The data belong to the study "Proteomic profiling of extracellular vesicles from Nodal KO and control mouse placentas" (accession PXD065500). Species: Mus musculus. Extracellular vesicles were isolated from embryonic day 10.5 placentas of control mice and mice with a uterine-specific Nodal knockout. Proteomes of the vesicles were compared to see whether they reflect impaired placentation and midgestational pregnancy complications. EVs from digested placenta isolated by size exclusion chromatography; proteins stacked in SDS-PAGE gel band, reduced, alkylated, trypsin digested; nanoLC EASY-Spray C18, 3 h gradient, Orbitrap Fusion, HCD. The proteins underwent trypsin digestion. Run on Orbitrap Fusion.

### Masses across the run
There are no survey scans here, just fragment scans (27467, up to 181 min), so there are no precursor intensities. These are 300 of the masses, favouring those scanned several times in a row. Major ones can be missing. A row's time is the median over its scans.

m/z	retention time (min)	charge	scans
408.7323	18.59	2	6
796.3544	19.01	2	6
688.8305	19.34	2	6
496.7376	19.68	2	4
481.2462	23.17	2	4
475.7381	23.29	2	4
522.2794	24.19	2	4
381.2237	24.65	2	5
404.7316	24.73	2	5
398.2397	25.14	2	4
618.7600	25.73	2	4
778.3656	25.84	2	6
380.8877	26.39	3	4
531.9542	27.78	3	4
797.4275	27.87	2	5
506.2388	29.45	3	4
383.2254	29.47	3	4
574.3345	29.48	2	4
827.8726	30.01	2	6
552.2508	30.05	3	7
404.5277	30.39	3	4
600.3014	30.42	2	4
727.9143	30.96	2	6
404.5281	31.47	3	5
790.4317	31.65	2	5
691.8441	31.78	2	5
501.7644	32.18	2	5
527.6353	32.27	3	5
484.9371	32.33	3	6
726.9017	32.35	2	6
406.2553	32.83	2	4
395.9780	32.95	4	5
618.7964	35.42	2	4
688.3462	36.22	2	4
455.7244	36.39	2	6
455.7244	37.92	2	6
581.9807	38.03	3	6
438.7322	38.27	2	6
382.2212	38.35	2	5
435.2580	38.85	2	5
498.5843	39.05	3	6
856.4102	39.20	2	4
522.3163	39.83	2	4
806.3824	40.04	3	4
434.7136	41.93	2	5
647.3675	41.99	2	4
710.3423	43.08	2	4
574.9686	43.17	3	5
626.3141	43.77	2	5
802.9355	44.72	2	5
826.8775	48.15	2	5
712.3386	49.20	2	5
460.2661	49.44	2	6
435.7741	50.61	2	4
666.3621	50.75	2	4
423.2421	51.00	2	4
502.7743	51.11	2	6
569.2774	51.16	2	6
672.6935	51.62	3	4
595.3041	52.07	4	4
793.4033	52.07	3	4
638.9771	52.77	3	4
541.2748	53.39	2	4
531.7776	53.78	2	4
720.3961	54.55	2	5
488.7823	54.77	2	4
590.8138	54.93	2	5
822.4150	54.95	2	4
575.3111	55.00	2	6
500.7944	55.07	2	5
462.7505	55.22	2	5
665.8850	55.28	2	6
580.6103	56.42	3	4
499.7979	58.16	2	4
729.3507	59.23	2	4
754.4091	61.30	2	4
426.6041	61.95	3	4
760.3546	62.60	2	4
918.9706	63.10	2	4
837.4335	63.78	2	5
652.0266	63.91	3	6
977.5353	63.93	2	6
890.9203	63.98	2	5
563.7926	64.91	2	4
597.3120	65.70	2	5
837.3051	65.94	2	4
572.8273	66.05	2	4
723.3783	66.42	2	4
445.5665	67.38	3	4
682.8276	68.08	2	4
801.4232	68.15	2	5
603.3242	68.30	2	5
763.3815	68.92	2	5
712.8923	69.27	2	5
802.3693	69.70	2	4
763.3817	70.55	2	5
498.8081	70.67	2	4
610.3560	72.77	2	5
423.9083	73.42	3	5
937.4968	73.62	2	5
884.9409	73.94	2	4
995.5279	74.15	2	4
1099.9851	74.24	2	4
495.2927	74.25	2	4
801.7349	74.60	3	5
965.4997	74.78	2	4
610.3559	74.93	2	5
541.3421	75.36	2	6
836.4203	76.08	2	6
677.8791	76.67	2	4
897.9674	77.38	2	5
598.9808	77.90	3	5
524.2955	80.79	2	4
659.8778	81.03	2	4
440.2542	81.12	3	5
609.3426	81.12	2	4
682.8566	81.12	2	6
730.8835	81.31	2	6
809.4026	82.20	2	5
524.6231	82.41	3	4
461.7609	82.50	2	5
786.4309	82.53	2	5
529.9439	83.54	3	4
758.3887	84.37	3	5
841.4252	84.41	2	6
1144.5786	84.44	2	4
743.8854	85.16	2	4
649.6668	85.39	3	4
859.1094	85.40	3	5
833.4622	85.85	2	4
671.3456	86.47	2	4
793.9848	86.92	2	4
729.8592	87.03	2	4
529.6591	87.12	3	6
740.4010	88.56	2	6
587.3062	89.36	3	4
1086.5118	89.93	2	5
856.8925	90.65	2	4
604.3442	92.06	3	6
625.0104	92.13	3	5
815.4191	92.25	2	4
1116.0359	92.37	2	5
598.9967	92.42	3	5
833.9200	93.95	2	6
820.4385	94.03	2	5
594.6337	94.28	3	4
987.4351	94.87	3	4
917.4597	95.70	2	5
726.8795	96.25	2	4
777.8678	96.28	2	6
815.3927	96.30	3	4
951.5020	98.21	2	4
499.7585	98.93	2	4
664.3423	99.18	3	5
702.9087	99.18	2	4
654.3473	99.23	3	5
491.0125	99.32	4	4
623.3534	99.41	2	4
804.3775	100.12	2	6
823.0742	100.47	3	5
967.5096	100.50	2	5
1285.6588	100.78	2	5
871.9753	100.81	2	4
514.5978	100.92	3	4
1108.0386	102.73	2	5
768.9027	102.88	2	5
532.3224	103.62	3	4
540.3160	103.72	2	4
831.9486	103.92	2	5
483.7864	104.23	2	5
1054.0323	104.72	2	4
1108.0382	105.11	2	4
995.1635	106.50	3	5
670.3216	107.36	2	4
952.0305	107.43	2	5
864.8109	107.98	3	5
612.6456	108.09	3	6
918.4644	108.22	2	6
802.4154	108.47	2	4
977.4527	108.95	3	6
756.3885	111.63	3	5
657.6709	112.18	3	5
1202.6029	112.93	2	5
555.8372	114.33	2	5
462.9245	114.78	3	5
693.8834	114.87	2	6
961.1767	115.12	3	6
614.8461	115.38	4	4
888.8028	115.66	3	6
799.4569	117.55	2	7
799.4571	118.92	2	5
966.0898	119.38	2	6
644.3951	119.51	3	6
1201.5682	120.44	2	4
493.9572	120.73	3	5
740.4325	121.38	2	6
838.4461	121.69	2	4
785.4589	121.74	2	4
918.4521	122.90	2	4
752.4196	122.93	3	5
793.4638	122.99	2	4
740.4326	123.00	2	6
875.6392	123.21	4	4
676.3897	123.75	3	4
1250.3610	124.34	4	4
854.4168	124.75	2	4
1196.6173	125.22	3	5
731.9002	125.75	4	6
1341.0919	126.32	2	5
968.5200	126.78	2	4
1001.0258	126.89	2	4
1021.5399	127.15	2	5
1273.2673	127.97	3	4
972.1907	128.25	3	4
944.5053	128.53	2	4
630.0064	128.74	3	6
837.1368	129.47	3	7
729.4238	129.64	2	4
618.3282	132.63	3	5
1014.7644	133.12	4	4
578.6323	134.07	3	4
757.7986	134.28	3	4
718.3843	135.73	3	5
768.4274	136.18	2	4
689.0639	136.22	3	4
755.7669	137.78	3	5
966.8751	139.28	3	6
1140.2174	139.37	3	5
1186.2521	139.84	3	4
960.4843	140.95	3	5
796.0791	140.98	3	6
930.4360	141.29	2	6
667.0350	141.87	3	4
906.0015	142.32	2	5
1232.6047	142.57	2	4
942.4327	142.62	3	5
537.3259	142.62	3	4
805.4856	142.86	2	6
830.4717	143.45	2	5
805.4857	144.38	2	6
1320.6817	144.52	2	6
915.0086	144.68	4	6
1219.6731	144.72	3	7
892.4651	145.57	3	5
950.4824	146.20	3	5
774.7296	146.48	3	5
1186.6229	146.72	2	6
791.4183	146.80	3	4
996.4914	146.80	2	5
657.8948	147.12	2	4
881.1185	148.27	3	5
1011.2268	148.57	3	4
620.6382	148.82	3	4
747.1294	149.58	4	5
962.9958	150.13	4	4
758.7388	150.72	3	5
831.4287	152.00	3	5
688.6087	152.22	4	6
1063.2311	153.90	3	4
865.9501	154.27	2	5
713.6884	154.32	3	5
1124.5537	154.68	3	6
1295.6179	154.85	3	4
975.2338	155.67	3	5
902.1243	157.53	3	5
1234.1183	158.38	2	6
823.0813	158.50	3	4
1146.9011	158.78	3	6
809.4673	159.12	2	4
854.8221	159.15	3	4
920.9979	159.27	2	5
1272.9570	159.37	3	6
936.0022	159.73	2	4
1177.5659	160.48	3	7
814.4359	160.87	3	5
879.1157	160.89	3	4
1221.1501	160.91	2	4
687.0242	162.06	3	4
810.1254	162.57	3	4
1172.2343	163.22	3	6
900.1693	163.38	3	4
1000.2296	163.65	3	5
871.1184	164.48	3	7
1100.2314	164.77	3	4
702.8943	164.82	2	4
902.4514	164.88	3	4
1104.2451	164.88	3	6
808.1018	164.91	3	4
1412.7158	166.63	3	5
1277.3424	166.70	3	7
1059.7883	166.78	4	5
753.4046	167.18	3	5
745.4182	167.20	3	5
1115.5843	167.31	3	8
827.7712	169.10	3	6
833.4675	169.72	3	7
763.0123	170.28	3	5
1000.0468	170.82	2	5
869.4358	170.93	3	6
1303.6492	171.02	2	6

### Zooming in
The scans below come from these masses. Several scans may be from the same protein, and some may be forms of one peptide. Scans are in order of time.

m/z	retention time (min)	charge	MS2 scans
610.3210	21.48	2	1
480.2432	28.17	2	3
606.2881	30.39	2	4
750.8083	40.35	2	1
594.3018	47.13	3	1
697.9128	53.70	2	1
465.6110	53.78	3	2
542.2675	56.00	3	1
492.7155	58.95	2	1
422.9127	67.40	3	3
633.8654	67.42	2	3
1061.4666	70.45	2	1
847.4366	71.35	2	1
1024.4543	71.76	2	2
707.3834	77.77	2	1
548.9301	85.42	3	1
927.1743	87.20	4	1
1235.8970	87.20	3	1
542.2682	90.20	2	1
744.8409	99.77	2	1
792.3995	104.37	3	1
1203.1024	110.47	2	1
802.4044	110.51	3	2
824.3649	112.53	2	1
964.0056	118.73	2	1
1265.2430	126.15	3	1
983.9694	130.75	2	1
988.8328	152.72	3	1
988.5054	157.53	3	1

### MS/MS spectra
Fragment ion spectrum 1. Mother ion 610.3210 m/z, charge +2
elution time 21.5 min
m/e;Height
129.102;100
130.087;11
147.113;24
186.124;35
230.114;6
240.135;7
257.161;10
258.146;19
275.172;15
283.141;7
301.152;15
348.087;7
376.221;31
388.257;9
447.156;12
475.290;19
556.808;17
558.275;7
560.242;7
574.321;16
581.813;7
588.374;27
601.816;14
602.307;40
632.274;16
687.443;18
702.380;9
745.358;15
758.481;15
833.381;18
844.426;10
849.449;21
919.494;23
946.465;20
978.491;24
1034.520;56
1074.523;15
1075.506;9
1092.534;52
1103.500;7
Best hit: GKDC[+58.0055]AVIVTQK [0.90]
Fragment assignments: 129.102 [y1-H2O]; 130.087 [y1-NH3]; 147.113 [y1]; 186.124 [b2]; 230.114 [int(TQ)]; 257.161 [y2-H2O]; 258.146 [y2-NH3]; 275.172 [y2]; 283.141 [b3-H2O]; 301.152 [b3]; 348.087 [int(DC[+58.0055]A)]; 376.221 [y3]; 447.156 [int(DC[+58.0055]AV)]; 475.290 [y4]; 581.813 [y10++]; 588.374 [y5]; 601.816 [p-NH3++]; 632.274 [b6]; 687.443 [y6]; 745.358 [b7]; 758.481 [y7]; 844.426 [b8]; 919.494 [y8]; 1034.520 [y9]
Probably mixed in: KNEFQGELQK (2+, m/z 610.82): 388.257 [y3]; 574.321 [y5]; 702.380 [y6]; 833.381 [b7]; 849.449 [y7]; 946.465 [b8]; 978.491 [y8]; 1074.523 [b9]; 1092.534 [y9]

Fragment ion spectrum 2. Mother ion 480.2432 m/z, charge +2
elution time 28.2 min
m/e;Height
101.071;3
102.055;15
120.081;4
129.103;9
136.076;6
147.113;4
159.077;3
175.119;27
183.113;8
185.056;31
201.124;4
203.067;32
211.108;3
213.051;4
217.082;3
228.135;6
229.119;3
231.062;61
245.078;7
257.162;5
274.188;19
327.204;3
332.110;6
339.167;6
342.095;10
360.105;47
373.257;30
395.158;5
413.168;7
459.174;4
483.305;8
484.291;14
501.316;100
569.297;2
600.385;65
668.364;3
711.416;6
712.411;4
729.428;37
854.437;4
Best hit: DDEVQVVR [0.99]
Fragment assignments: 101.071 [Q immonium]; 102.055 [E immonium]; 175.119 [y1]; 201.124 [int(EV-CO)]; 203.067 [a2]; 211.108 [int(EV-H2O)]; 213.051 [b2-H2O]; 217.082 [int(DE-CO)]; 228.135 [int(VQ)]; 229.119 [int(EV)]; 231.062 [b2]; 245.078 [int(DE)]; 257.162 [y2-NH3]; 274.188 [y2]; 327.204 [int(VQV)]; 332.110 [a3]; 342.095 [b3-H2O]; 360.105 [b3]; 373.257 [y3]; 459.174 [b4]; 483.305 [y4-H2O]; 484.291 [y4-NH3]; 501.316 [y4]; 600.385 [y5]; 711.416 [y6-H2O]; 712.411 [y6-H2O isotope]; 729.428 [y6]

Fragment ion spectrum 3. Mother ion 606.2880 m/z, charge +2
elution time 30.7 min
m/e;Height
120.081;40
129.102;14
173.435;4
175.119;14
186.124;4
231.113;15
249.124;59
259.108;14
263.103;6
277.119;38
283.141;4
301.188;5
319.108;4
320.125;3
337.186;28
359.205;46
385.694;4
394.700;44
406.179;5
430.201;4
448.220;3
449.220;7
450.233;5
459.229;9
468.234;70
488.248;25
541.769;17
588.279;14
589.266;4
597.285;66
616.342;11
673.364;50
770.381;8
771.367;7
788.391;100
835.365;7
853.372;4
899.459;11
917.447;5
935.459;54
Best hit: EFNPFVTSDR [0.75] / other [0.25]
Fragment assignments: 120.081 [F immonium]; 175.119 [y1]; 249.124 [a2]; 259.108 [b2-H2O]; 277.119 [b2]; 459.229 [y8-H2O++]; 468.234 [y8++]; 541.769 [y9++]; 597.285 [p-H2O++]; 917.447 [y8-H2O]; 935.459 [y8]

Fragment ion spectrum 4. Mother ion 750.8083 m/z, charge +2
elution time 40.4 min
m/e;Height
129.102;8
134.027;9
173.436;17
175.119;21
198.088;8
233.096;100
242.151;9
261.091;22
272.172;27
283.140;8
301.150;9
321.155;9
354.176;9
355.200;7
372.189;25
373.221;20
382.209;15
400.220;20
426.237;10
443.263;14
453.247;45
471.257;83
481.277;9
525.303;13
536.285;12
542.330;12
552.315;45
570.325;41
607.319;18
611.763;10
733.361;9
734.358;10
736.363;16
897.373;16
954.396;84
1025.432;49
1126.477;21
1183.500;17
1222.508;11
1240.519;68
Best hit: C[+58.0055]VGGTAGC[+58.0055]EAYTPR [0.90]
Fragment assignments: 134.027 [a1]; 175.119 [y1]; 233.096 [a2]; 261.091 [b2]; 272.172 [y2]; 373.221 [y3]; 536.285 [y4]; 607.319 [y5]; 611.763 [y12-H2O++]; 736.363 [y6]; 897.373 [y7]; 954.396 [y8]; 1025.432 [y9]; 1126.477 [y10]; 1183.500 [y11]; 1222.508 [y12-H2O]; 1240.519 [y12]

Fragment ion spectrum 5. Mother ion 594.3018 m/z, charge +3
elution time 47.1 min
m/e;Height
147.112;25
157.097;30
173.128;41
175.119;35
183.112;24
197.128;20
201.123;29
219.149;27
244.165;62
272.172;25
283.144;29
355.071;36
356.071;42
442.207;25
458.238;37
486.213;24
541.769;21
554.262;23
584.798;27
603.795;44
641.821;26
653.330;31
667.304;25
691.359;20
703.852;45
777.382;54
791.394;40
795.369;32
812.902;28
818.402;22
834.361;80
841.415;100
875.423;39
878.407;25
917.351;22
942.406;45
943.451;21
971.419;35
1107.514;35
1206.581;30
Best hit: VGAFTVVC[+58.0055]KDAEEAKR [0.90]
Fragment assignments: 157.097 [b2]; 175.119 [y1]; 458.238 [b5-H2O]; 554.262 [y9++]; 603.795 [y10++]; 653.330 [y11++]; 703.852 [y12++]; 777.382 [y13++]; 812.902 [y14++]; 818.402 [y7]; 841.415 [y15++]; 1107.514 [y9]; 1206.581 [y10]

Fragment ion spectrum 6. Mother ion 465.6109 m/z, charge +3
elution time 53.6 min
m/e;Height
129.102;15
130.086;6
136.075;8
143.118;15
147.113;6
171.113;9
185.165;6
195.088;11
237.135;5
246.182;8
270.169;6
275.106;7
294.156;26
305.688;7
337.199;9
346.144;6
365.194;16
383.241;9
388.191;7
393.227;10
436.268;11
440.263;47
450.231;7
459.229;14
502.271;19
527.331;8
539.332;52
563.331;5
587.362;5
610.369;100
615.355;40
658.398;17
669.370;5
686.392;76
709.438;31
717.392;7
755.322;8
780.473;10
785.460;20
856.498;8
Best hit: KVLC[+58.0055]LAVAVGHVK [0.90]
Fragment assignments: 129.102 [y1-H2O]; 130.086 [y1-NH3]; 143.118 [int(AV-CO)]; 147.113 [y1]; 171.113 [int(AV)]; 195.088 [int(GH)]; 237.135 [int(HV)]; 246.182 [y2]; 270.169 [y5++]; 275.106 [int(LC[+58.0055])]; 294.156 [int(VGH)]; 305.688 [y6++]; 346.144 [int(C[+58.0055]LA)]; 365.194 [int(AVGH)]; 383.241 [y3]; 388.191 [int(LC[+58.0055]L)]; 393.227 [int(VGHV)]; 440.263 [y4]; 459.229 [int(LC[+58.0055]LA)]; 502.271 [b4]; 539.332 [y5]; 587.362 [a5]; 610.369 [y6]; 615.355 [b5]; 658.398 [a6]; 669.370 [b6-NH3]; 686.392 [b6]; 709.438 [y7]; 780.473 [y8]; 785.460 [b7]; 856.498 [b8]

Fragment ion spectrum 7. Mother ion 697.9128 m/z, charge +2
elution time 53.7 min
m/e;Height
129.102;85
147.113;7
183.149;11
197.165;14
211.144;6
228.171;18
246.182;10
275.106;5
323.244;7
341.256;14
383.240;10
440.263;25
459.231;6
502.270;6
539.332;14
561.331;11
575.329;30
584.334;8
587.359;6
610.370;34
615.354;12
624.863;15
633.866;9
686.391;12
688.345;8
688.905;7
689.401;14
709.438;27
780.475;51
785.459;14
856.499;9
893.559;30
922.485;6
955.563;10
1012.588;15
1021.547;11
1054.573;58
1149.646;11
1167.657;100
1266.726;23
The same neutral mass as scan 6, in a different charge state and at about the same time. Recurring here: scan 6's y1, y2, y3, y4, y5, y6, y7 and y8.
Best hit: KVLC[+58.0055]LAVAVGHVK [0.90]
Fragment assignments: 129.102 [y1-H2O]; 147.113 [y1]; 211.144 [b2-NH3]; 228.171 [b2]; 246.182 [y2]; 275.106 [int(LC[+58.0055])]; 323.244 [b3-H2O]; 341.256 [b3]; 383.240 [y3]; 440.263 [y4]; 459.231 [int(LC[+58.0055]LA)]; 502.270 [b4]; 539.332 [y5]; 575.329 [b11++]; 584.334 [y11++]; 587.359 [a5]; 610.370 [y6]; 615.354 [b5]; 624.863 [b12++]; 633.866 [y12++]; 686.391 [b6]; 688.905 [p-H2O++]; 689.401 [p-NH3++]; 709.438 [y7]; 780.475 [y8]; 785.459 [b7]; 856.499 [b8]; 893.559 [y9]; 955.563 [b9]; 1012.588 [b10]; 1054.573 [y10]; 1149.646 [b11]; 1167.657 [y11]; 1266.726 [y12]

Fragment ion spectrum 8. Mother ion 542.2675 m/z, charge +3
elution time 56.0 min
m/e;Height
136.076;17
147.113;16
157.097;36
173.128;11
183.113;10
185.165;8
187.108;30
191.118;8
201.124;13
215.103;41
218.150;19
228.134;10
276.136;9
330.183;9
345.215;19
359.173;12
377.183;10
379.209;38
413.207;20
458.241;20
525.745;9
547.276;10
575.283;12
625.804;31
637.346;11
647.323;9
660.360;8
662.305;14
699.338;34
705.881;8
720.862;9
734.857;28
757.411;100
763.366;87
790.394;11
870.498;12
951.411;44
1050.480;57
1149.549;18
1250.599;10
Against scan 5, this peptide measures about 156.10 Da lighter. The peaks in common include that scan's b2. Moved by the same mass, divided by the ion's charge: scan 5's y7 to 662.305 (y6 here), y9 to 951.411 (y8 here), y10 to 1050.480 (y9 here), y10++ to 525.745 (y9++ here), y12++ to 625.804 (y11++ here).
Best hit: VGAFTVVC[+58.0055]KDAEEAK [0.90]
Fragment assignments: 147.113 [y1]; 157.097 [b2]; 201.124 [y2-NH3]; 218.150 [y2]; 228.134 [b3]; 276.136 [int(GAF)]; 377.183 [int(GAFT)]; 458.241 [b5-H2O]; 525.745 [y9++]; 547.276 [y5]; 575.283 [b11++]; 625.804 [y11++]; 662.305 [y6]; 699.338 [y12++]; 734.857 [y13++]; 763.366 [y14++]; 790.394 [y7]; 951.411 [y8]; 1050.480 [y9]; 1149.549 [b11]; 1250.599 [y11]

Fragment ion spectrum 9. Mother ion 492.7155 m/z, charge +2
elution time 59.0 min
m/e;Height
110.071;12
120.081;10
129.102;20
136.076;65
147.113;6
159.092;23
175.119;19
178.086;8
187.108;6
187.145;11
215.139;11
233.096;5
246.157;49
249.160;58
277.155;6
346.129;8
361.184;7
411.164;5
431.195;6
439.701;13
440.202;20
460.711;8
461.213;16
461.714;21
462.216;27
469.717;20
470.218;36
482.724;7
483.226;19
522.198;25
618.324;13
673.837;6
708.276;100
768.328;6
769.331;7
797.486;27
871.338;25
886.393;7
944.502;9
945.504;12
Best hit: LYWC[+58.0055]DAR [0.90]
Fragment assignments: 136.076 [Y immonium]; 159.092 [W immonium]; 175.119 [y1]; 246.157 [y2]; 249.160 [a2]; 277.155 [b2]; 346.129 [y5-NH3++]; 361.184 [y3]; 522.198 [y4]; 708.276 [y5]; 871.338 [y6]

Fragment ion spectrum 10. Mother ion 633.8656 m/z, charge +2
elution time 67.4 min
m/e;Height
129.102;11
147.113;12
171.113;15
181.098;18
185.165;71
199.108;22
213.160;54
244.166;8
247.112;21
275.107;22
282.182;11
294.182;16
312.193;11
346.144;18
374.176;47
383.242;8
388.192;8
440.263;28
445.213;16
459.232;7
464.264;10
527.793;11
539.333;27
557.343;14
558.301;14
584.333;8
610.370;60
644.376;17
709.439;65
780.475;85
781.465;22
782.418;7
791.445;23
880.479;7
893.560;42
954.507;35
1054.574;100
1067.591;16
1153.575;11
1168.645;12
Compared with scan 6, the neutral mass is about 128.09 Da lighter. Shared peaks include scan 6's y1, y3, y4, y5, y6, y7 and y8. Shifted by that mass: scan 6's b4 to 374.176 (b3 here), b6 to 558.301 (b5 here).
Best hit: VLC[+58.0055]LAVAVGHVK [0.90]
Fragment assignments: 129.102 [y1-H2O]; 147.113 [y1]; 171.113 [int(AV)]; 185.165 [a2]; 213.160 [b2]; 247.112 [int(LC[+58.0055]-CO)]; 275.107 [int(LC[+58.0055])]; 346.144 [int(C[+58.0055]LA)]; 374.176 [b3]; 383.242 [y3]; 388.192 [int(LC[+58.0055]L)]; 440.263 [y4]; 445.213 [int(C[+58.0055]LAV)]; 459.232 [int(LC[+58.0055]LA)]; 527.793 [y10++]; 539.333 [y5]; 558.301 [b5]; 584.333 [y11++]; 610.370 [y6]; 709.439 [y7]; 780.475 [y8]; 893.560 [y9]; 1054.574 [y10]

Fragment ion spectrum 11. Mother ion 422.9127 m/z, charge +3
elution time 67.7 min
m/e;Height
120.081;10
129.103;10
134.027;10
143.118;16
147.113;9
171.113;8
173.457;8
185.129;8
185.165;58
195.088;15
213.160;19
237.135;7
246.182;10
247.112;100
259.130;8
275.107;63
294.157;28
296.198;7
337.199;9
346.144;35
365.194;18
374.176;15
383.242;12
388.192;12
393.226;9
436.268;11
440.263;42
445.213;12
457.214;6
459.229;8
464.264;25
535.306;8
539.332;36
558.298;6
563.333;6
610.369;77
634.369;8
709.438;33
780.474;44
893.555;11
Same neutral mass as scan 10, in a different charge state and at about the same time. Recurring here: scan 10's y1, y3, y4, y5, y6, y7, y8 and y9.
Best hit: VLC[+58.0055]LAVAVGHVK [0.90]
Fragment assignments: 129.103 [y1-H2O]; 143.118 [int(AV-CO)]; 147.113 [y1]; 171.113 [int(AV)]; 185.129 [int(LA)]; 185.165 [a2]; 195.088 [int(GH)]; 213.160 [b2]; 237.135 [int(HV)]; 246.182 [y2]; 247.112 [int(LC[+58.0055]-CO)]; 275.107 [int(LC[+58.0055])]; 294.157 [int(VGH)]; 346.144 [int(C[+58.0055]LA)]; 365.194 [int(AVGH)]; 374.176 [b3]; 383.242 [y3]; 388.192 [int(LC[+58.0055]L)]; 393.226 [int(VGHV)]; 440.263 [y4]; 445.213 [int(C[+58.0055]LAV)]; 459.229 [int(LC[+58.0055]LA)]; 539.332 [y5]; 558.298 [b5]; 610.369 [y6]; 709.438 [y7]; 780.474 [y8]; 893.555 [y9]

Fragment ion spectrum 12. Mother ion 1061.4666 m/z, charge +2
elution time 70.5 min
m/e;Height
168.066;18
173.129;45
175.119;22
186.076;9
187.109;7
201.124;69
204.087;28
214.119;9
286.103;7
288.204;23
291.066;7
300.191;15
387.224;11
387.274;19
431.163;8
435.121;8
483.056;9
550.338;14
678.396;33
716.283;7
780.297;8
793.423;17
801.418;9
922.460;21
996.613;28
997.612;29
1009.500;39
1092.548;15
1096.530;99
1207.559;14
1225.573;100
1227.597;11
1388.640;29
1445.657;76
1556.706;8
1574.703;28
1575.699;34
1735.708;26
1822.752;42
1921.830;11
Best hit: TVVSC[+58.0055]EGYESSEDQYVLR [0.90]
Fragment assignments: 173.129 [a2]; 175.119 [y1]; 187.109 [int(VS)]; 201.124 [b2]; 288.204 [y2]; 291.066 [int(C[+58.0055]E)]; 300.191 [b3]; 387.224 [b4]; 387.274 [y3]; 435.121 [int(SC[+58.0055]EG)]; 550.338 [y4]; 678.396 [y5]; 793.423 [y6]; 922.460 [y7]; 1009.500 [y8]; 1096.530 [y9]; 1207.559 [y10-H2O]; 1225.573 [y10]; 1388.640 [y11]; 1445.657 [y12]; 1574.703 [y13]; 1575.699 [y13 isotope]; 1822.752 [y15]; 1921.830 [y16]

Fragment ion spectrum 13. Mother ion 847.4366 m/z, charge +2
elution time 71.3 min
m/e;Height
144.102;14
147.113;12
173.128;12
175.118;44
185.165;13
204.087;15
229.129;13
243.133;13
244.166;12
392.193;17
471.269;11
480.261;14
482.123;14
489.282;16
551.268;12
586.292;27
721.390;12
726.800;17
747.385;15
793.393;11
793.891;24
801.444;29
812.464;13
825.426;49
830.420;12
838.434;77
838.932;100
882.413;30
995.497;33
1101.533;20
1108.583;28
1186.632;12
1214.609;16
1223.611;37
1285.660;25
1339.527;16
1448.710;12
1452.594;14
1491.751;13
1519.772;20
Best hit: VTNRDIIC[+58.0055]QIAYAR [0.90]
Fragment assignments: 173.128 [a2]; 175.118 [y1]; 229.129 [y2-NH3]; 392.193 [y3-NH3]; 471.269 [b4]; 480.261 [y4]; 551.268 [b9++]; 586.292 [b5]; 721.390 [y6]; 747.385 [y12++]; 812.464 [b7]; 838.434 [p-H2O++]; 838.932 [p-NH3++]; 882.413 [y7]; 995.497 [y8]; 1101.533 [b9]; 1108.583 [y9]; 1186.632 [a10]; 1214.609 [b10]; 1223.611 [y10]; 1285.660 [b11]; 1448.710 [b12]; 1491.751 [a13]; 1519.772 [b13]

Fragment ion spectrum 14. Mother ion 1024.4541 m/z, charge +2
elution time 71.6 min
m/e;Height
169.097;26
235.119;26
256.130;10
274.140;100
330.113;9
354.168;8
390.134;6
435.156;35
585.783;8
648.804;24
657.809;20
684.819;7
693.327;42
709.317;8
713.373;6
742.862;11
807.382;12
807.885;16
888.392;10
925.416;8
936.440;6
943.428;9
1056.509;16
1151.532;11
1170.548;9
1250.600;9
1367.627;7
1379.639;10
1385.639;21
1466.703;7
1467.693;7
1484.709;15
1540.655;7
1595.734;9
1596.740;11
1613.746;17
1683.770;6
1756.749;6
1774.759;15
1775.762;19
Best hit: HPHDIIDDINSGAVEC[+58.0055]PAS [0.90]
Fragment assignments: 169.097 [int(PA)]; 235.119 [b2]; 256.130 [y3-H2O]; 274.140 [y3]; 330.113 [int(C[+58.0055]PA)]; 354.168 [b3-H2O]; 390.134 [int(VEC[+58.0055])]; 435.156 [y4]; 585.783 [b10++]; 648.804 [b12-H2O++]; 657.809 [b12++]; 684.819 [b13-NH3++]; 693.327 [b13++]; 713.373 [b6]; 742.862 [b14++]; 807.382 [b15++]; 807.885 [b15++ isotope]; 925.416 [b8-H2O]; 943.428 [b8]; 1056.509 [b9]; 1170.548 [b10]; 1367.627 [b13-H2O]; 1385.639 [b13]; 1466.703 [b14-H2O]; 1467.693 [b14-NH3]; 1484.709 [b14]; 1595.734 [b15-H2O]; 1596.740 [b15-NH3]; 1613.746 [b15]; 1756.749 [b16-H2O]; 1774.759 [b16]; 1775.762 [b16 isotope]

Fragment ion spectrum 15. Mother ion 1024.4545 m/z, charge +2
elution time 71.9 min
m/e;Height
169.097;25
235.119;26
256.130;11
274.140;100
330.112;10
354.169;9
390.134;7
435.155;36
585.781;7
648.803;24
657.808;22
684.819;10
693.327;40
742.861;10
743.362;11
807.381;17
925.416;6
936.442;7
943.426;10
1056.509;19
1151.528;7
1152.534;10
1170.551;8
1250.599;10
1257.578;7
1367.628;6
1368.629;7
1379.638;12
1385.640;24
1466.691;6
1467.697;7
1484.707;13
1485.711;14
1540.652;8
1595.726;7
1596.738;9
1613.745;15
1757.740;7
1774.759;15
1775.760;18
The same precursor as scan 14 and at about the same time. Recurring here: that scan's b13++, b14, b14++, b15, b15++, b16, y3 and y4.
Best hit: HPHDIIDDINSGAVEC[+58.0055]PAS [0.90]
Fragment assignments: 169.097 [int(PA)]; 235.119 [b2]; 256.130 [y3-H2O]; 274.140 [y3]; 330.112 [int(C[+58.0055]PA)]; 354.169 [b3-H2O]; 390.134 [int(VEC[+58.0055])]; 435.155 [y4]; 585.781 [b10++]; 648.803 [b12-H2O++]; 657.808 [b12++]; 684.819 [b13-NH3++]; 693.327 [b13++]; 742.861 [b14++]; 743.362 [b14++ isotope]; 807.381 [b15++]; 925.416 [b8-H2O]; 943.426 [b8]; 1056.509 [b9]; 1152.534 [b10-H2O]; 1170.551 [b10]; 1257.578 [b11]; 1367.628 [b13-H2O]; 1368.629 [b13-NH3]; 1385.640 [b13]; 1466.691 [b14-H2O]; 1467.697 [b14-NH3]; 1484.707 [b14]; 1485.711 [b14 isotope]; 1595.726 [b15-H2O]; 1596.738 [b15-NH3]; 1613.745 [b15]; 1757.740 [b16-NH3]; 1774.759 [b16]; 1775.760 [b16 isotope]

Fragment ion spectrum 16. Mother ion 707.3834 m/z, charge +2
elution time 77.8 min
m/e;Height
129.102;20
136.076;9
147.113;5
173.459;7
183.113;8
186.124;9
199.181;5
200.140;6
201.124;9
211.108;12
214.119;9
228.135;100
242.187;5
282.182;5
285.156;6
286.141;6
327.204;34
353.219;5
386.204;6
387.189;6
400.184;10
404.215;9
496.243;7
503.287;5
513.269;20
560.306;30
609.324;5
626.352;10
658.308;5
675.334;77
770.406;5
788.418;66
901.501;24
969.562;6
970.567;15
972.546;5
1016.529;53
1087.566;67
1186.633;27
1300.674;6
Best hit: INVADIIN(deam)GVQEK [0.99]
Fragment assignments: 129.102 [y1-H2O]; 147.113 [y1]; 186.124 [int(NV-CO)]; 200.140 [a2]; 211.108 [b2-NH3]; 214.119 [int(NV)]; 228.135 [b2]; 285.156 [int(NVA)]; 286.141 [int(VAD)]; 327.204 [b3]; 386.204 [y3-H2O]; 387.189 [y3-NH3]; 400.184 [int(NVAD)]; 404.215 [y3]; 496.243 [b5-NH3]; 503.287 [y4]; 513.269 [b5]; 560.306 [y5]; 609.324 [b6-NH3]; 626.352 [b6]; 658.308 [y6-NH3]; 675.334 [y6]; 770.406 [y7-H2O]; 788.418 [y7]; 901.501 [y8]; 1016.529 [y9]; 1087.566 [y10]; 1186.633 [y11]; 1300.674 [y12]

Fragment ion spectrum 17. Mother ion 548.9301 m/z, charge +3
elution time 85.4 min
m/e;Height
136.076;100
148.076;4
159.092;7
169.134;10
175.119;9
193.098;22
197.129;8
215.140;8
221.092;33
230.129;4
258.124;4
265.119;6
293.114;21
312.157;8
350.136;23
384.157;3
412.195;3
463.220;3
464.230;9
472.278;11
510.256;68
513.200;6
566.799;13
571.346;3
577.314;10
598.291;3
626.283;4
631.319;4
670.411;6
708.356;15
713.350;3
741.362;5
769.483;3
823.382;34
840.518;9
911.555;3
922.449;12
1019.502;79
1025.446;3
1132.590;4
Best hit: YGYEIPVDMLC[+58.0055]KR [0.90]
Fragment assignments: 136.076 [Y immonium]; 169.134 [int(PV-CO)]; 175.119 [y1]; 193.098 [a2]; 197.129 [int(PV)]; 221.092 [b2]; 265.119 [int(YE-CO)]; 293.114 [int(YE)]; 312.157 [int(PVD)]; 350.136 [int(GYE)]; 384.157 [b3]; 412.195 [y6++]; 463.220 [int(GYEI)]; 464.230 [y3]; 510.256 [y8++]; 513.200 [b4]; 566.799 [y9++]; 577.314 [y4]; 598.291 [a5]; 626.283 [b5]; 631.319 [y10++]; 708.356 [y5]; 741.362 [y12++]; 823.382 [y6]; 922.449 [y7]; 1019.502 [y8]; 1132.590 [y9]

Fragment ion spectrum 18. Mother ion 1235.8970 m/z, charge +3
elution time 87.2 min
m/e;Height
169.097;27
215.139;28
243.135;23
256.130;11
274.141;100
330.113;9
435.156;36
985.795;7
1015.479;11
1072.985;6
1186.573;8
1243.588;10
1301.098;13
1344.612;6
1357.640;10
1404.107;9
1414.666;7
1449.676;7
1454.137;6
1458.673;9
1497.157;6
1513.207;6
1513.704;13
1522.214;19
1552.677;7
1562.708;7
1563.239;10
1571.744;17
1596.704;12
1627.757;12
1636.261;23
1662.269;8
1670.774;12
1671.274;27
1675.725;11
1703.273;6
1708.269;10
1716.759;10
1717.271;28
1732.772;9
Against scan 15, this peptide measures about 1657.77 Da heavier. Recurring here: scan 15's y3 and y4. Shifted by that mass, divided by the ion's charge: that scan's b10++ to 1414.666 (b26++ here), b13++ to 1522.214 (b29++ here), b14++ to 1571.744 (b30++ here), b15++ to 1636.261 (b31++ here).
Best hit: EILGTAQSVGC[+58.0055]NVDGRHPHDIIDDINSGAVEC[+58.0055]PAS [0.90]
Fragment assignments: 169.097 [int(PA)]; 215.139 [a2]; 243.135 [b2]; 256.130 [y3-H2O]; 274.141 [y3]; 330.113 [int(C[+58.0055]PA)]; 435.156 [y4]; 1015.479 [b19++]; 1072.985 [b20++]; 1243.588 [b23++]; 1301.098 [b24++]; 1357.640 [b25++]; 1404.107 [y26++]; 1414.666 [b26++]; 1449.676 [b27-NH3++]; 1497.157 [y28++]; 1513.207 [b29-H2O++]; 1513.704 [b29-NH3++]; 1522.214 [b29++]; 1552.677 [y29-NH3++]; 1562.708 [b30-H2O++]; 1563.239 [b30-NH3++]; 1571.744 [b30++]; 1596.704 [y30++]; 1627.757 [b31-NH3++]; 1636.261 [b31++]; 1675.725 [y32++]; 1708.269 [b32-NH3++]; 1716.759 [b32++]; 1717.271 [b32++ isotope]

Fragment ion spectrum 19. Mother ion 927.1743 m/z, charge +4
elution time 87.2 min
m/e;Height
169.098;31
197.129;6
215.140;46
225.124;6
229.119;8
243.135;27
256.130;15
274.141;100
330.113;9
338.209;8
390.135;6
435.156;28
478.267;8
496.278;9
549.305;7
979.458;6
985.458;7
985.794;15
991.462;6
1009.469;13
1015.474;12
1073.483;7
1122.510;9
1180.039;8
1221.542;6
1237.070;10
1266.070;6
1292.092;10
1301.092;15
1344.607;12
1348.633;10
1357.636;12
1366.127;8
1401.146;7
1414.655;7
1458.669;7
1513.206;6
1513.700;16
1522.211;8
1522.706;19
The same neutral mass as scan 18, in a different charge state and at about the same time. Recurring here: that scan's b2, b19++, b24++, b25++, b26++, b29++, y3 and y4.
Best hit: EILGTAQSVGC[+58.0055]NVDGRHPHDIIDDINSGAVEC[+58.0055]PAS [0.90]
Fragment assignments: 169.098 [int(PA)]; 215.140 [a2]; 225.124 [b2-H2O]; 229.119 [int(DI)]; 243.135 [b2]; 256.130 [y3-H2O]; 274.141 [y3]; 330.113 [int(C[+58.0055]PA)]; 338.209 [b3-H2O]; 390.135 [int(VEC[+58.0055])]; 435.156 [y4]; 496.278 [b5-H2O]; 991.462 [b28+++]; 1015.474 [b19++]; 1122.510 [y21-NH3++]; 1180.039 [y22-NH3++]; 1292.092 [b24-H2O++]; 1301.092 [b24++]; 1348.633 [b25-H2O++]; 1357.636 [b25++]; 1414.655 [b26++]; 1513.206 [b29-H2O++]; 1513.700 [b29-NH3++]; 1522.211 [b29++]; 1522.706 [b29++ isotope]

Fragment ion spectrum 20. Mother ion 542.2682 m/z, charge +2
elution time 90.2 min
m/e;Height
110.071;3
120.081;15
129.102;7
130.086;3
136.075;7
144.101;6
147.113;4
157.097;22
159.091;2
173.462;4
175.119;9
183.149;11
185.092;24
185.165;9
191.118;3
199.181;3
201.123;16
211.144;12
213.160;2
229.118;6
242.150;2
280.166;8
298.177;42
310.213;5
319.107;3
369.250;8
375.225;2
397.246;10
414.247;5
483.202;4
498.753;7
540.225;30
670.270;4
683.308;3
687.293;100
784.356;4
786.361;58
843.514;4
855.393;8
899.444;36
Best hit: SPLVFGFC[+58.0055]R [0.90]
Fragment assignments: 120.081 [F immonium]; 157.097 [a2]; 175.119 [y1]; 183.149 [int(PL-CO)]; 185.092 [b2]; 185.165 [int(LV-CO)]; 211.144 [int(PL)]; 213.160 [int(LV)]; 280.166 [b3-H2O]; 298.177 [b3]; 310.213 [int(PLV)]; 319.107 [y2-NH3]; 369.250 [a4]; 397.246 [b4]; 483.202 [y3]; 498.753 [y8++]; 540.225 [y4]; 670.270 [y5-NH3]; 687.293 [y5]; 786.361 [y6]; 899.444 [y7]

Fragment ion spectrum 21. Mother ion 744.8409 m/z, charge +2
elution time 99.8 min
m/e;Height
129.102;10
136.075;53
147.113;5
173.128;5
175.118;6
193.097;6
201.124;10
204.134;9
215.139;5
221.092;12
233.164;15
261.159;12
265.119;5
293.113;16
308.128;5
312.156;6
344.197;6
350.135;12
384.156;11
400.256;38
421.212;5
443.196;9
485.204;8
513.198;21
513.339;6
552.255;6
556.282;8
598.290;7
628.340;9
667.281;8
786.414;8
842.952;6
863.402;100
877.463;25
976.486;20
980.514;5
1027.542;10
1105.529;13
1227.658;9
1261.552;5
Against scan 17, this peptide measures about 156.10 Da lighter. Recurring here: scan 17's b2, b3 and b4. Shifted by that mass: scan 17's y3 to 308.128 (y2 here), y4 to 421.212 (y3 here), y5 to 552.255 (y4 here), y6 to 667.281 (y5 here), y8 to 863.402 (y7 here).
Best hit: YGYEIPVDMLC[+58.0055]K [0.90]
Fragment assignments: 129.102 [y1-H2O]; 136.075 [Y immonium]; 147.113 [y1]; 193.097 [a2]; 221.092 [b2]; 265.119 [int(YE-CO)]; 293.113 [int(YE)]; 308.128 [y2]; 312.156 [int(PVD)]; 350.135 [int(GYE)]; 384.156 [b3]; 421.212 [y3]; 443.196 [int(PVDM)]; 485.204 [a4]; 513.198 [b4]; 552.255 [y4]; 556.282 [int(PVDML)]; 667.281 [y5]; 863.402 [y7]; 976.486 [y8]; 1105.529 [y9]

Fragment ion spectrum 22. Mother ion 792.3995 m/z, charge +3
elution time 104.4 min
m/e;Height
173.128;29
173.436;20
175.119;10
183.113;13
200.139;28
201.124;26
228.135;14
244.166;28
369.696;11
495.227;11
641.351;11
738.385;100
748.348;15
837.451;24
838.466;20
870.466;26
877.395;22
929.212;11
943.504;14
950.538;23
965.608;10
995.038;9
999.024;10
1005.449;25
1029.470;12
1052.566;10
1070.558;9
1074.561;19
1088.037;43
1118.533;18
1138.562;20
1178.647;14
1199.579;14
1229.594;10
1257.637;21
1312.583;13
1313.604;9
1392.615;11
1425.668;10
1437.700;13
Best hit: VTC[+58.0055]QSSELYKDILVPSFYPK [0.90]
Fragment assignments: 173.128 [a2]; 183.113 [b2-H2O]; 201.124 [b2]; 244.166 [y2]; 369.696 [y6++]; 495.227 [int(PSFY)]; 738.385 [y6]; 837.451 [y7]; 838.466 [y7 isotope]; 943.504 [y16++]; 950.538 [y8]; 999.024 [y17-NH3++]; 1088.037 [y18++]; 1138.562 [y19++]; 1178.647 [y10]; 1312.583 [b11]; 1313.604 [b11 isotope]; 1425.668 [b12]

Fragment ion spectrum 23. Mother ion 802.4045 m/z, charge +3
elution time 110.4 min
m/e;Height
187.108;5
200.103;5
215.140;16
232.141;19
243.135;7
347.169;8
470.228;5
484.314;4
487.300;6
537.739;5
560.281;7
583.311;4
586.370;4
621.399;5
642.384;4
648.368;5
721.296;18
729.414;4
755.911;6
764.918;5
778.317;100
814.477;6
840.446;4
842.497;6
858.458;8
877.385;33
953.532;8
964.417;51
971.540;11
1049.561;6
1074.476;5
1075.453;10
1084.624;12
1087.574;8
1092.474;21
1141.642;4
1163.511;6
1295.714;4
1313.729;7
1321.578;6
Best hit: ELSGTIKEILGTAQSVGC[+58.0055]NVDGR [0.90]
Fragment assignments: 187.108 [int(SV)]; 200.103 [int(AQ)]; 215.140 [a2]; 232.141 [y2]; 243.135 [b2]; 347.169 [y3]; 470.228 [b5-H2O]; 484.314 [int(IKEI)]; 537.739 [y10-H2O++]; 560.281 [y5]; 583.311 [b6-H2O]; 648.368 [b13-H2O++]; 721.296 [y6]; 729.414 [b7]; 755.911 [b15-H2O++]; 764.918 [b15++]; 778.317 [y7]; 840.446 [b8-H2O]; 858.458 [b8]; 877.385 [y8]; 953.532 [b9-H2O]; 964.417 [y9]; 971.540 [b9]; 1074.476 [y10-H2O]; 1075.453 [y10-NH3]; 1084.624 [b10]; 1092.474 [y10]; 1141.642 [b11]; 1163.511 [y11]; 1295.714 [b13-H2O]; 1313.729 [b13]; 1321.578 [y13]

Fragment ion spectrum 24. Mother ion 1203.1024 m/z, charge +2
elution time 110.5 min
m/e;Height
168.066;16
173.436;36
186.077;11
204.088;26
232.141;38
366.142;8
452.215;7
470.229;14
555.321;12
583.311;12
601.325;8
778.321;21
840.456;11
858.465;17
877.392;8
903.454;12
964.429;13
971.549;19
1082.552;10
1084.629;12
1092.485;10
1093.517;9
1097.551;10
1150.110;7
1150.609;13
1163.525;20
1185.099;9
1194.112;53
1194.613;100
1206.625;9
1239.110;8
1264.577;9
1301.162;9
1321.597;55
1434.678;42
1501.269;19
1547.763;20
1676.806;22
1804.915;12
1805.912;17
Same neutral mass as scan 23, at another charge and at about the same time. Recurring here: scan 23's b10, y2, y7, y8, y9, y10, y11 and y13.
Best hit: ELSGTIKEILGTAQSVGC[+58.0055]NVDGR [0.90]
Fragment assignments: 232.141 [y2]; 470.229 [b5-H2O]; 583.311 [b6-H2O]; 601.325 [b6]; 778.321 [y7]; 840.456 [b8-H2O]; 858.465 [b8]; 877.392 [y8]; 964.429 [y9]; 971.549 [b9]; 1084.629 [b10]; 1092.485 [y10]; 1163.525 [y11]; 1194.112 [p-H2O++]; 1194.613 [p-NH3++]; 1264.577 [y12]; 1321.597 [y13]; 1434.678 [y14]; 1547.763 [y15]; 1676.806 [y16]; 1804.915 [y17]; 1805.912 [y17 isotope]

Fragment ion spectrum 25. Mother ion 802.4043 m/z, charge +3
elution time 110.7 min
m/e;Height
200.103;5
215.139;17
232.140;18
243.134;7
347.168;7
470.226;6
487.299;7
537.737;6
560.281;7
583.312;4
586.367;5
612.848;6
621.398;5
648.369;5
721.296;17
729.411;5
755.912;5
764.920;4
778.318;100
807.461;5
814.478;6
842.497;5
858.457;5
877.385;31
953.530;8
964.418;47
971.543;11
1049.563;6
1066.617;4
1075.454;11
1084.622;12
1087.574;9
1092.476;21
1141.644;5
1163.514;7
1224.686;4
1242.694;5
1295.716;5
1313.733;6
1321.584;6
The same precursor as scan 23 and at about the same time. Shared peaks include that scan's y5, y6, y7, y8, y9, y10, y11 and y13.
Best hit: ELSGTIKEILGTAQSVGC[+58.0055]NVDGR [0.90]
Fragment assignments: 200.103 [int(AQ)]; 215.139 [a2]; 232.140 [y2]; 243.134 [b2]; 347.168 [y3]; 470.226 [b5-H2O]; 537.737 [y10-H2O++]; 560.281 [y5]; 583.312 [b6-H2O]; 612.848 [b12-H2O++]; 648.369 [b13-H2O++]; 721.296 [y6]; 729.411 [b7]; 755.912 [b15-H2O++]; 764.920 [b15++]; 778.318 [y7]; 858.457 [b8]; 877.385 [y8]; 953.530 [b9-H2O]; 964.418 [y9]; 971.543 [b9]; 1066.617 [b10-H2O]; 1075.454 [y10-NH3]; 1084.622 [b10]; 1092.476 [y10]; 1141.644 [b11]; 1163.514 [y11]; 1224.686 [b12-H2O]; 1242.694 [b12]; 1295.716 [b13-H2O]; 1313.733 [b13]; 1321.584 [y13]

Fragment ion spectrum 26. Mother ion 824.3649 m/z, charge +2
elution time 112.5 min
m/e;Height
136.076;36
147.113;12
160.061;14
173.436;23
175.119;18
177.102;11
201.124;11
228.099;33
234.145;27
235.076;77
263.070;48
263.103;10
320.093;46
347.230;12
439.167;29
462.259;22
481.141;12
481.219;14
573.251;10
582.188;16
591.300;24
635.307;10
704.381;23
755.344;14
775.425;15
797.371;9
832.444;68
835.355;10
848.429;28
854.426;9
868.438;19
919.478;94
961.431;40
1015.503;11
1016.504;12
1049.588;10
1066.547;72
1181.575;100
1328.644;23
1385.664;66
Best hit: TC[+58.0055]GFDFSGALEDISK [0.90]
Fragment assignments: 147.113 [y1]; 201.124 [int(IS)]; 234.145 [y2]; 235.076 [a2]; 263.070 [b2]; 263.103 [int(FD)]; 320.093 [b3]; 347.230 [y3]; 462.259 [y4]; 481.141 [int(C[+58.0055]GFD)]; 582.188 [b5]; 591.300 [y5]; 704.381 [y6]; 775.425 [y7]; 832.444 [y8]; 919.478 [y9]; 1066.547 [y10]; 1181.575 [y11]; 1328.644 [y12]; 1385.664 [y13]

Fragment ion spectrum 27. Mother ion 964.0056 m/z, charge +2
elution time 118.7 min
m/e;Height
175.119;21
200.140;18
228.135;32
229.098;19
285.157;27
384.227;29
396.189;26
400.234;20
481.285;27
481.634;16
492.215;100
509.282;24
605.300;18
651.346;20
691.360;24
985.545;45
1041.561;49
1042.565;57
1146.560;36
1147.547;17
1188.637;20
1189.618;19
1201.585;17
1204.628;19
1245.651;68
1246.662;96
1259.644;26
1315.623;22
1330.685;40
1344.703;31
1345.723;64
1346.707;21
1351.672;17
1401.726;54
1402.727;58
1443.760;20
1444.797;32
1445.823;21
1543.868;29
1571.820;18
Best hit: LGNAGIAALC[+58.0055]PGLLLPSC[+58.0055]K [0.90]
Fragment assignments: 285.157 [b3]; 396.189 [b5-NH3]; 492.215 [y4]; 605.300 [y5]; 651.346 [b8-NH3]; 985.545 [y9]; 1146.560 [y10]; 1147.547 [y10 isotope]; 1259.644 [y11]; 1330.685 [y12]; 1401.726 [y13]; 1402.727 [y13 isotope]; 1571.820 [y15]

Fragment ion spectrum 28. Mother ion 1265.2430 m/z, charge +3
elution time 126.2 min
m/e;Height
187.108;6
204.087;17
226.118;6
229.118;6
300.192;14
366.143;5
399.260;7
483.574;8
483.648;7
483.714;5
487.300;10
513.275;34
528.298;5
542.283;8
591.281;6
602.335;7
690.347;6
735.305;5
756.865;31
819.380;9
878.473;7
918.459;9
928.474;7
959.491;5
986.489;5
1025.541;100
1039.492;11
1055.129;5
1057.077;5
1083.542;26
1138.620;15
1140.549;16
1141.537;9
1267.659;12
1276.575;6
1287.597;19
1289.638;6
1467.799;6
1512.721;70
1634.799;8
Best hit: IYEGQVEVN[+0.9840]GGEYNVESIDGQPGAFTC[+58.0055]YLDAGLAR [0.85] / other [0.15]
Fragment assignments: 226.118 [int(PGA)]; 487.300 [y5]; 591.281 [b5]; 602.335 [y6]; 690.347 [b6]; 756.865 [y14++]; 819.380 [b7]; 878.473 [y8]; 918.459 [b8]; 1039.492 [y9]; 1140.549 [y10]; 1141.537 [y10 isotope]; 1276.575 [b12]; 1287.597 [y11]; 1512.721 [y14]

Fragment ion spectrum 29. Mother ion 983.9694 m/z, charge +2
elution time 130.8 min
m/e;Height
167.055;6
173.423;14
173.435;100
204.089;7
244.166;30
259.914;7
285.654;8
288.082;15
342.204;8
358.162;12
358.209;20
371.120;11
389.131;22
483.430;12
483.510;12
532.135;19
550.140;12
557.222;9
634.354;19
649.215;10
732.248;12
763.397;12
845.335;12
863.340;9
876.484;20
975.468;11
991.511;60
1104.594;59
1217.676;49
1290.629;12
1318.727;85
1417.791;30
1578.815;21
Best hit: N[+0.9840]GDTC[+58.0055]VTLLDLELYNPK [0.90]
Fragment assignments: 244.166 [y2]; 288.082 [b3]; 342.204 [int(LLD)]; 358.162 [int(DLE)]; 358.209 [y3]; 371.120 [b4-H2O]; 389.131 [b4]; 532.135 [b5-H2O]; 550.140 [b5]; 634.354 [y5]; 649.215 [b6]; 732.248 [b7-H2O]; 763.397 [y6]; 845.335 [b8-H2O]; 863.340 [b8]; 876.484 [y7]; 975.468 [p-NH3++]; 991.511 [y8]; 1104.594 [y9]; 1217.676 [y10]; 1318.727 [y11]; 1417.791 [y12]; 1578.815 [y13]

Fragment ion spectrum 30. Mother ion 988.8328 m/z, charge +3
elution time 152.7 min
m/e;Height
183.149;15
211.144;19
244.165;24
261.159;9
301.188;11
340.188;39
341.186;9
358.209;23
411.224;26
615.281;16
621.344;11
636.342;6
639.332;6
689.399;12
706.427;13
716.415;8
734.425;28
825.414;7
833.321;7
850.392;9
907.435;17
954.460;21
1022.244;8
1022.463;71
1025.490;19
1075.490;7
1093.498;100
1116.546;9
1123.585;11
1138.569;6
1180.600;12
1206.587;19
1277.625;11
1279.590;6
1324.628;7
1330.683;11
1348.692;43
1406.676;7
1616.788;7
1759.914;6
Best hit: LFVGLGFPYEGPAPLEAIAN[+0.9840]GC[+58.0055]AFLNPK [0.90]
Fragment assignments: 183.149 [int(PL-CO)]; 211.144 [int(PL)]; 244.165 [y2]; 261.159 [b2]; 340.188 [int(PLE)]; 341.186 [y3-NH3]; 358.209 [y3]; 411.224 [int(APLE)]; 615.281 [int(PYEGPA)]; 689.399 [y6]; 706.427 [a7]; 716.415 [b7-H2O]; 734.425 [b7]; 907.435 [y8]; 1022.463 [y9]; 1093.498 [y10]; 1123.585 [b10]; 1180.600 [b11]; 1206.587 [y11]; 1330.683 [b13-H2O]; 1348.692 [b13]; 1406.676 [y13]; 1616.788 [y15]

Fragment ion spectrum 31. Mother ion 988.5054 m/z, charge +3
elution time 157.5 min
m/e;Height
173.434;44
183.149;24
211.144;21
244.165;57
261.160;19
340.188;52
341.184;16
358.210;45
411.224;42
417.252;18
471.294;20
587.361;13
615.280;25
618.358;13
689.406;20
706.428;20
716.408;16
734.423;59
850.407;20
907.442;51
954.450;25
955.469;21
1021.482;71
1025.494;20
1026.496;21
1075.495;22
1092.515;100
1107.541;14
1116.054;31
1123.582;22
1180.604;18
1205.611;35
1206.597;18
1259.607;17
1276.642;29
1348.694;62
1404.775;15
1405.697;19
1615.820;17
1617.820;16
Relative to scan 30, this peptide measures about 0.98 Da lighter. The peaks in common include that scan's b7, b10, b11, b13, y2, y3, y6 and y8. Shifted by that mass: scan 30's y9 to 1021.482, y10 to 1092.515, y11 to 1205.611, y13 to 1405.697, y15 to 1615.820.
Best hit: LFVGLGFPYEGPAPLEAIANGC[+58.0055]AFLNPK [0.90]
Fragment assignments: 183.149 [int(PL-CO)]; 211.144 [int(PL)]; 244.165 [y2]; 261.160 [b2]; 340.188 [int(PLE)]; 341.184 [y3-NH3]; 358.210 [y3]; 411.224 [int(APLE)]; 417.252 [b4]; 471.294 [y4]; 587.361 [b6]; 615.280 [int(PYEGPA)]; 618.358 [y5]; 689.406 [y6]; 706.428 [a7]; 716.408 [b7-H2O]; 734.423 [b7]; 850.407 [y7]; 907.442 [y8]; 1021.482 [y9]; 1075.495 [y10-NH3]; 1092.515 [y10]; 1123.582 [b10]; 1180.604 [b11]; 1205.611 [y11]; 1206.597 [y11 isotope]; 1276.642 [y12]; 1348.694 [b13]; 1405.697 [y13]; 1615.820 [y15]

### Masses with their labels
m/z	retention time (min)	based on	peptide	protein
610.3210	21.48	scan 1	GKDC[+58.0055]AVIVTQK	Psma6
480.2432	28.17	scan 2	DDEVQVVR	Rpl26
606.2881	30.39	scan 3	EFNPFVTSDR (uncertain)	a variant or close relative of Rpl26, if the peptide is right
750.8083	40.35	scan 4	C[+58.0055]VGGTAGC[+58.0055]EAYTPR	Saraf
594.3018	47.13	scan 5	VGAFTVVC[+58.0055]KDAEEAKR	Got2
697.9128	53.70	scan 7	KVLC[+58.0055]LAVAVGHVK	Rpl10a
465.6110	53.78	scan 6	KVLC[+58.0055]LAVAVGHVK	Rpl10a
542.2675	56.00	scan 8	VGAFTVVC[+58.0055]KDAEEAK	Got2
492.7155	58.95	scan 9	LYWC[+58.0055]DAR	Lrp1 (or a close relative)
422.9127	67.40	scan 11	VLC[+58.0055]LAVAVGHVK	Rpl10a
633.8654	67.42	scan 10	VLC[+58.0055]LAVAVGHVK	Rpl10a
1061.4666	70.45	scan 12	TVVSC[+58.0055]EGYESSEDQYVLR	Saraf
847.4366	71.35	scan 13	VTNRDIIC[+58.0055]QIAYAR	Rpl5
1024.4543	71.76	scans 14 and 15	HPHDIIDDINSGAVEC[+58.0055]PAS	Rpl12
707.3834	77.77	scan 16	INVADIIN(deam)GVQEK	Mgat5
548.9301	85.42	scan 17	YGYEIPVDMLC[+58.0055]KR	Psma6
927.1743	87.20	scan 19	EILGTAQSVGC[+58.0055]NVDGRHPHDIIDDINSGAVEC[+58.0055]PAS	Rpl12
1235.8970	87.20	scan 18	EILGTAQSVGC[+58.0055]NVDGRHPHDIIDDINSGAVEC[+58.0055]PAS	Rpl12
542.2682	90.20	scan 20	SPLVFGFC[+58.0055]R	Hrg
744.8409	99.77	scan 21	YGYEIPVDMLC[+58.0055]K	Psma6
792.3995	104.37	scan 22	VTC[+58.0055]QSSELYKDILVPSFYPK	Mgat5
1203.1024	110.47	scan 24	ELSGTIKEILGTAQSVGC[+58.0055]NVDGR	Rpl12
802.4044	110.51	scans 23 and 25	ELSGTIKEILGTAQSVGC[+58.0055]NVDGR	Rpl12
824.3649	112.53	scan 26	TC[+58.0055]GFDFSGALEDISK	Got2
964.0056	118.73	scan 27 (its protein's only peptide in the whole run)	LGNAGIAALC[+58.0055]PGLLLPSC[+58.0055]K	Rnh1 (rests on one peptide)
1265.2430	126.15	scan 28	IYEGQVEVN[+0.9840]GGEYNVESIDGQPGAFTC[+58.0055]YLDAGLAR	Rpl5
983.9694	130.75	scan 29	N[+0.9840]GDTC[+58.0055]VTLLDLELYNPK	Lrp1
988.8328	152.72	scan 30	LFVGLGFPYEGPAPLEAIAN[+0.9840]GC[+58.0055]AFLNPK	Mgat5
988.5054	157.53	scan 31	LFVGLGFPYEGPAPLEAIANGC[+58.0055]AFLNPK	Mgat5

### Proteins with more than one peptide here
- Scans 1, 17 and 21: 3 peptides of Proteasome subunit alpha type-6 (Psma6, Q9QUM9). These scans cover residues 44-54 and 105-117 of its 246 residues.
- Scans 4 and 12: 2 peptides of Store-operated calcium entry-associated regulatory factor (Saraf, Q8R3Q0). These scans cover residues 67-80 and 111-128 of its 334 residues.
- Scans 5, 8 and 26: 3 peptides of Aspartate aminotransferase, mitochondrial (Got2, P05202). These scans cover residues 186-200 and 288-303 of its 430 residues.
- Scans 6, 7, 10 and 11: 2 peptides of Large ribosomal subunit protein uL1 (Rpl10a, P53026). These scans cover residues 161-173 of its 217 residues.
- Scans 9 and 29: 2 peptides of Prolow-density lipoprotein receptor-related protein 1 (Lrp1, Q91ZX7). These scans cover residues 311-327 and 2067-2073 of its 4545 residues. 1 of the peptides could also come from a close relative.
- Scans 13 and 28: 2 peptides of Large ribosomal subunit protein uL18 (Rpl5, P47962). These scans cover residues 55-68 and 118-152 of its 297 residues.
- Scans 14, 15, 18, 19, 23, 24 and 25: 3 peptides of Large ribosomal subunit protein uL11 (Rpl12, P35979). These scans cover residues 124-165 of its 165 residues.
- Scans 16, 22, 30 and 31: 3 peptides of Alpha-1,6-mannosylglycoprotein 6-beta-N-acetylglucosaminyltransferase A (Mgat5, Q8R4G6). These scans cover residues 131-143, 510-537 and 678-697 of its 740 residues.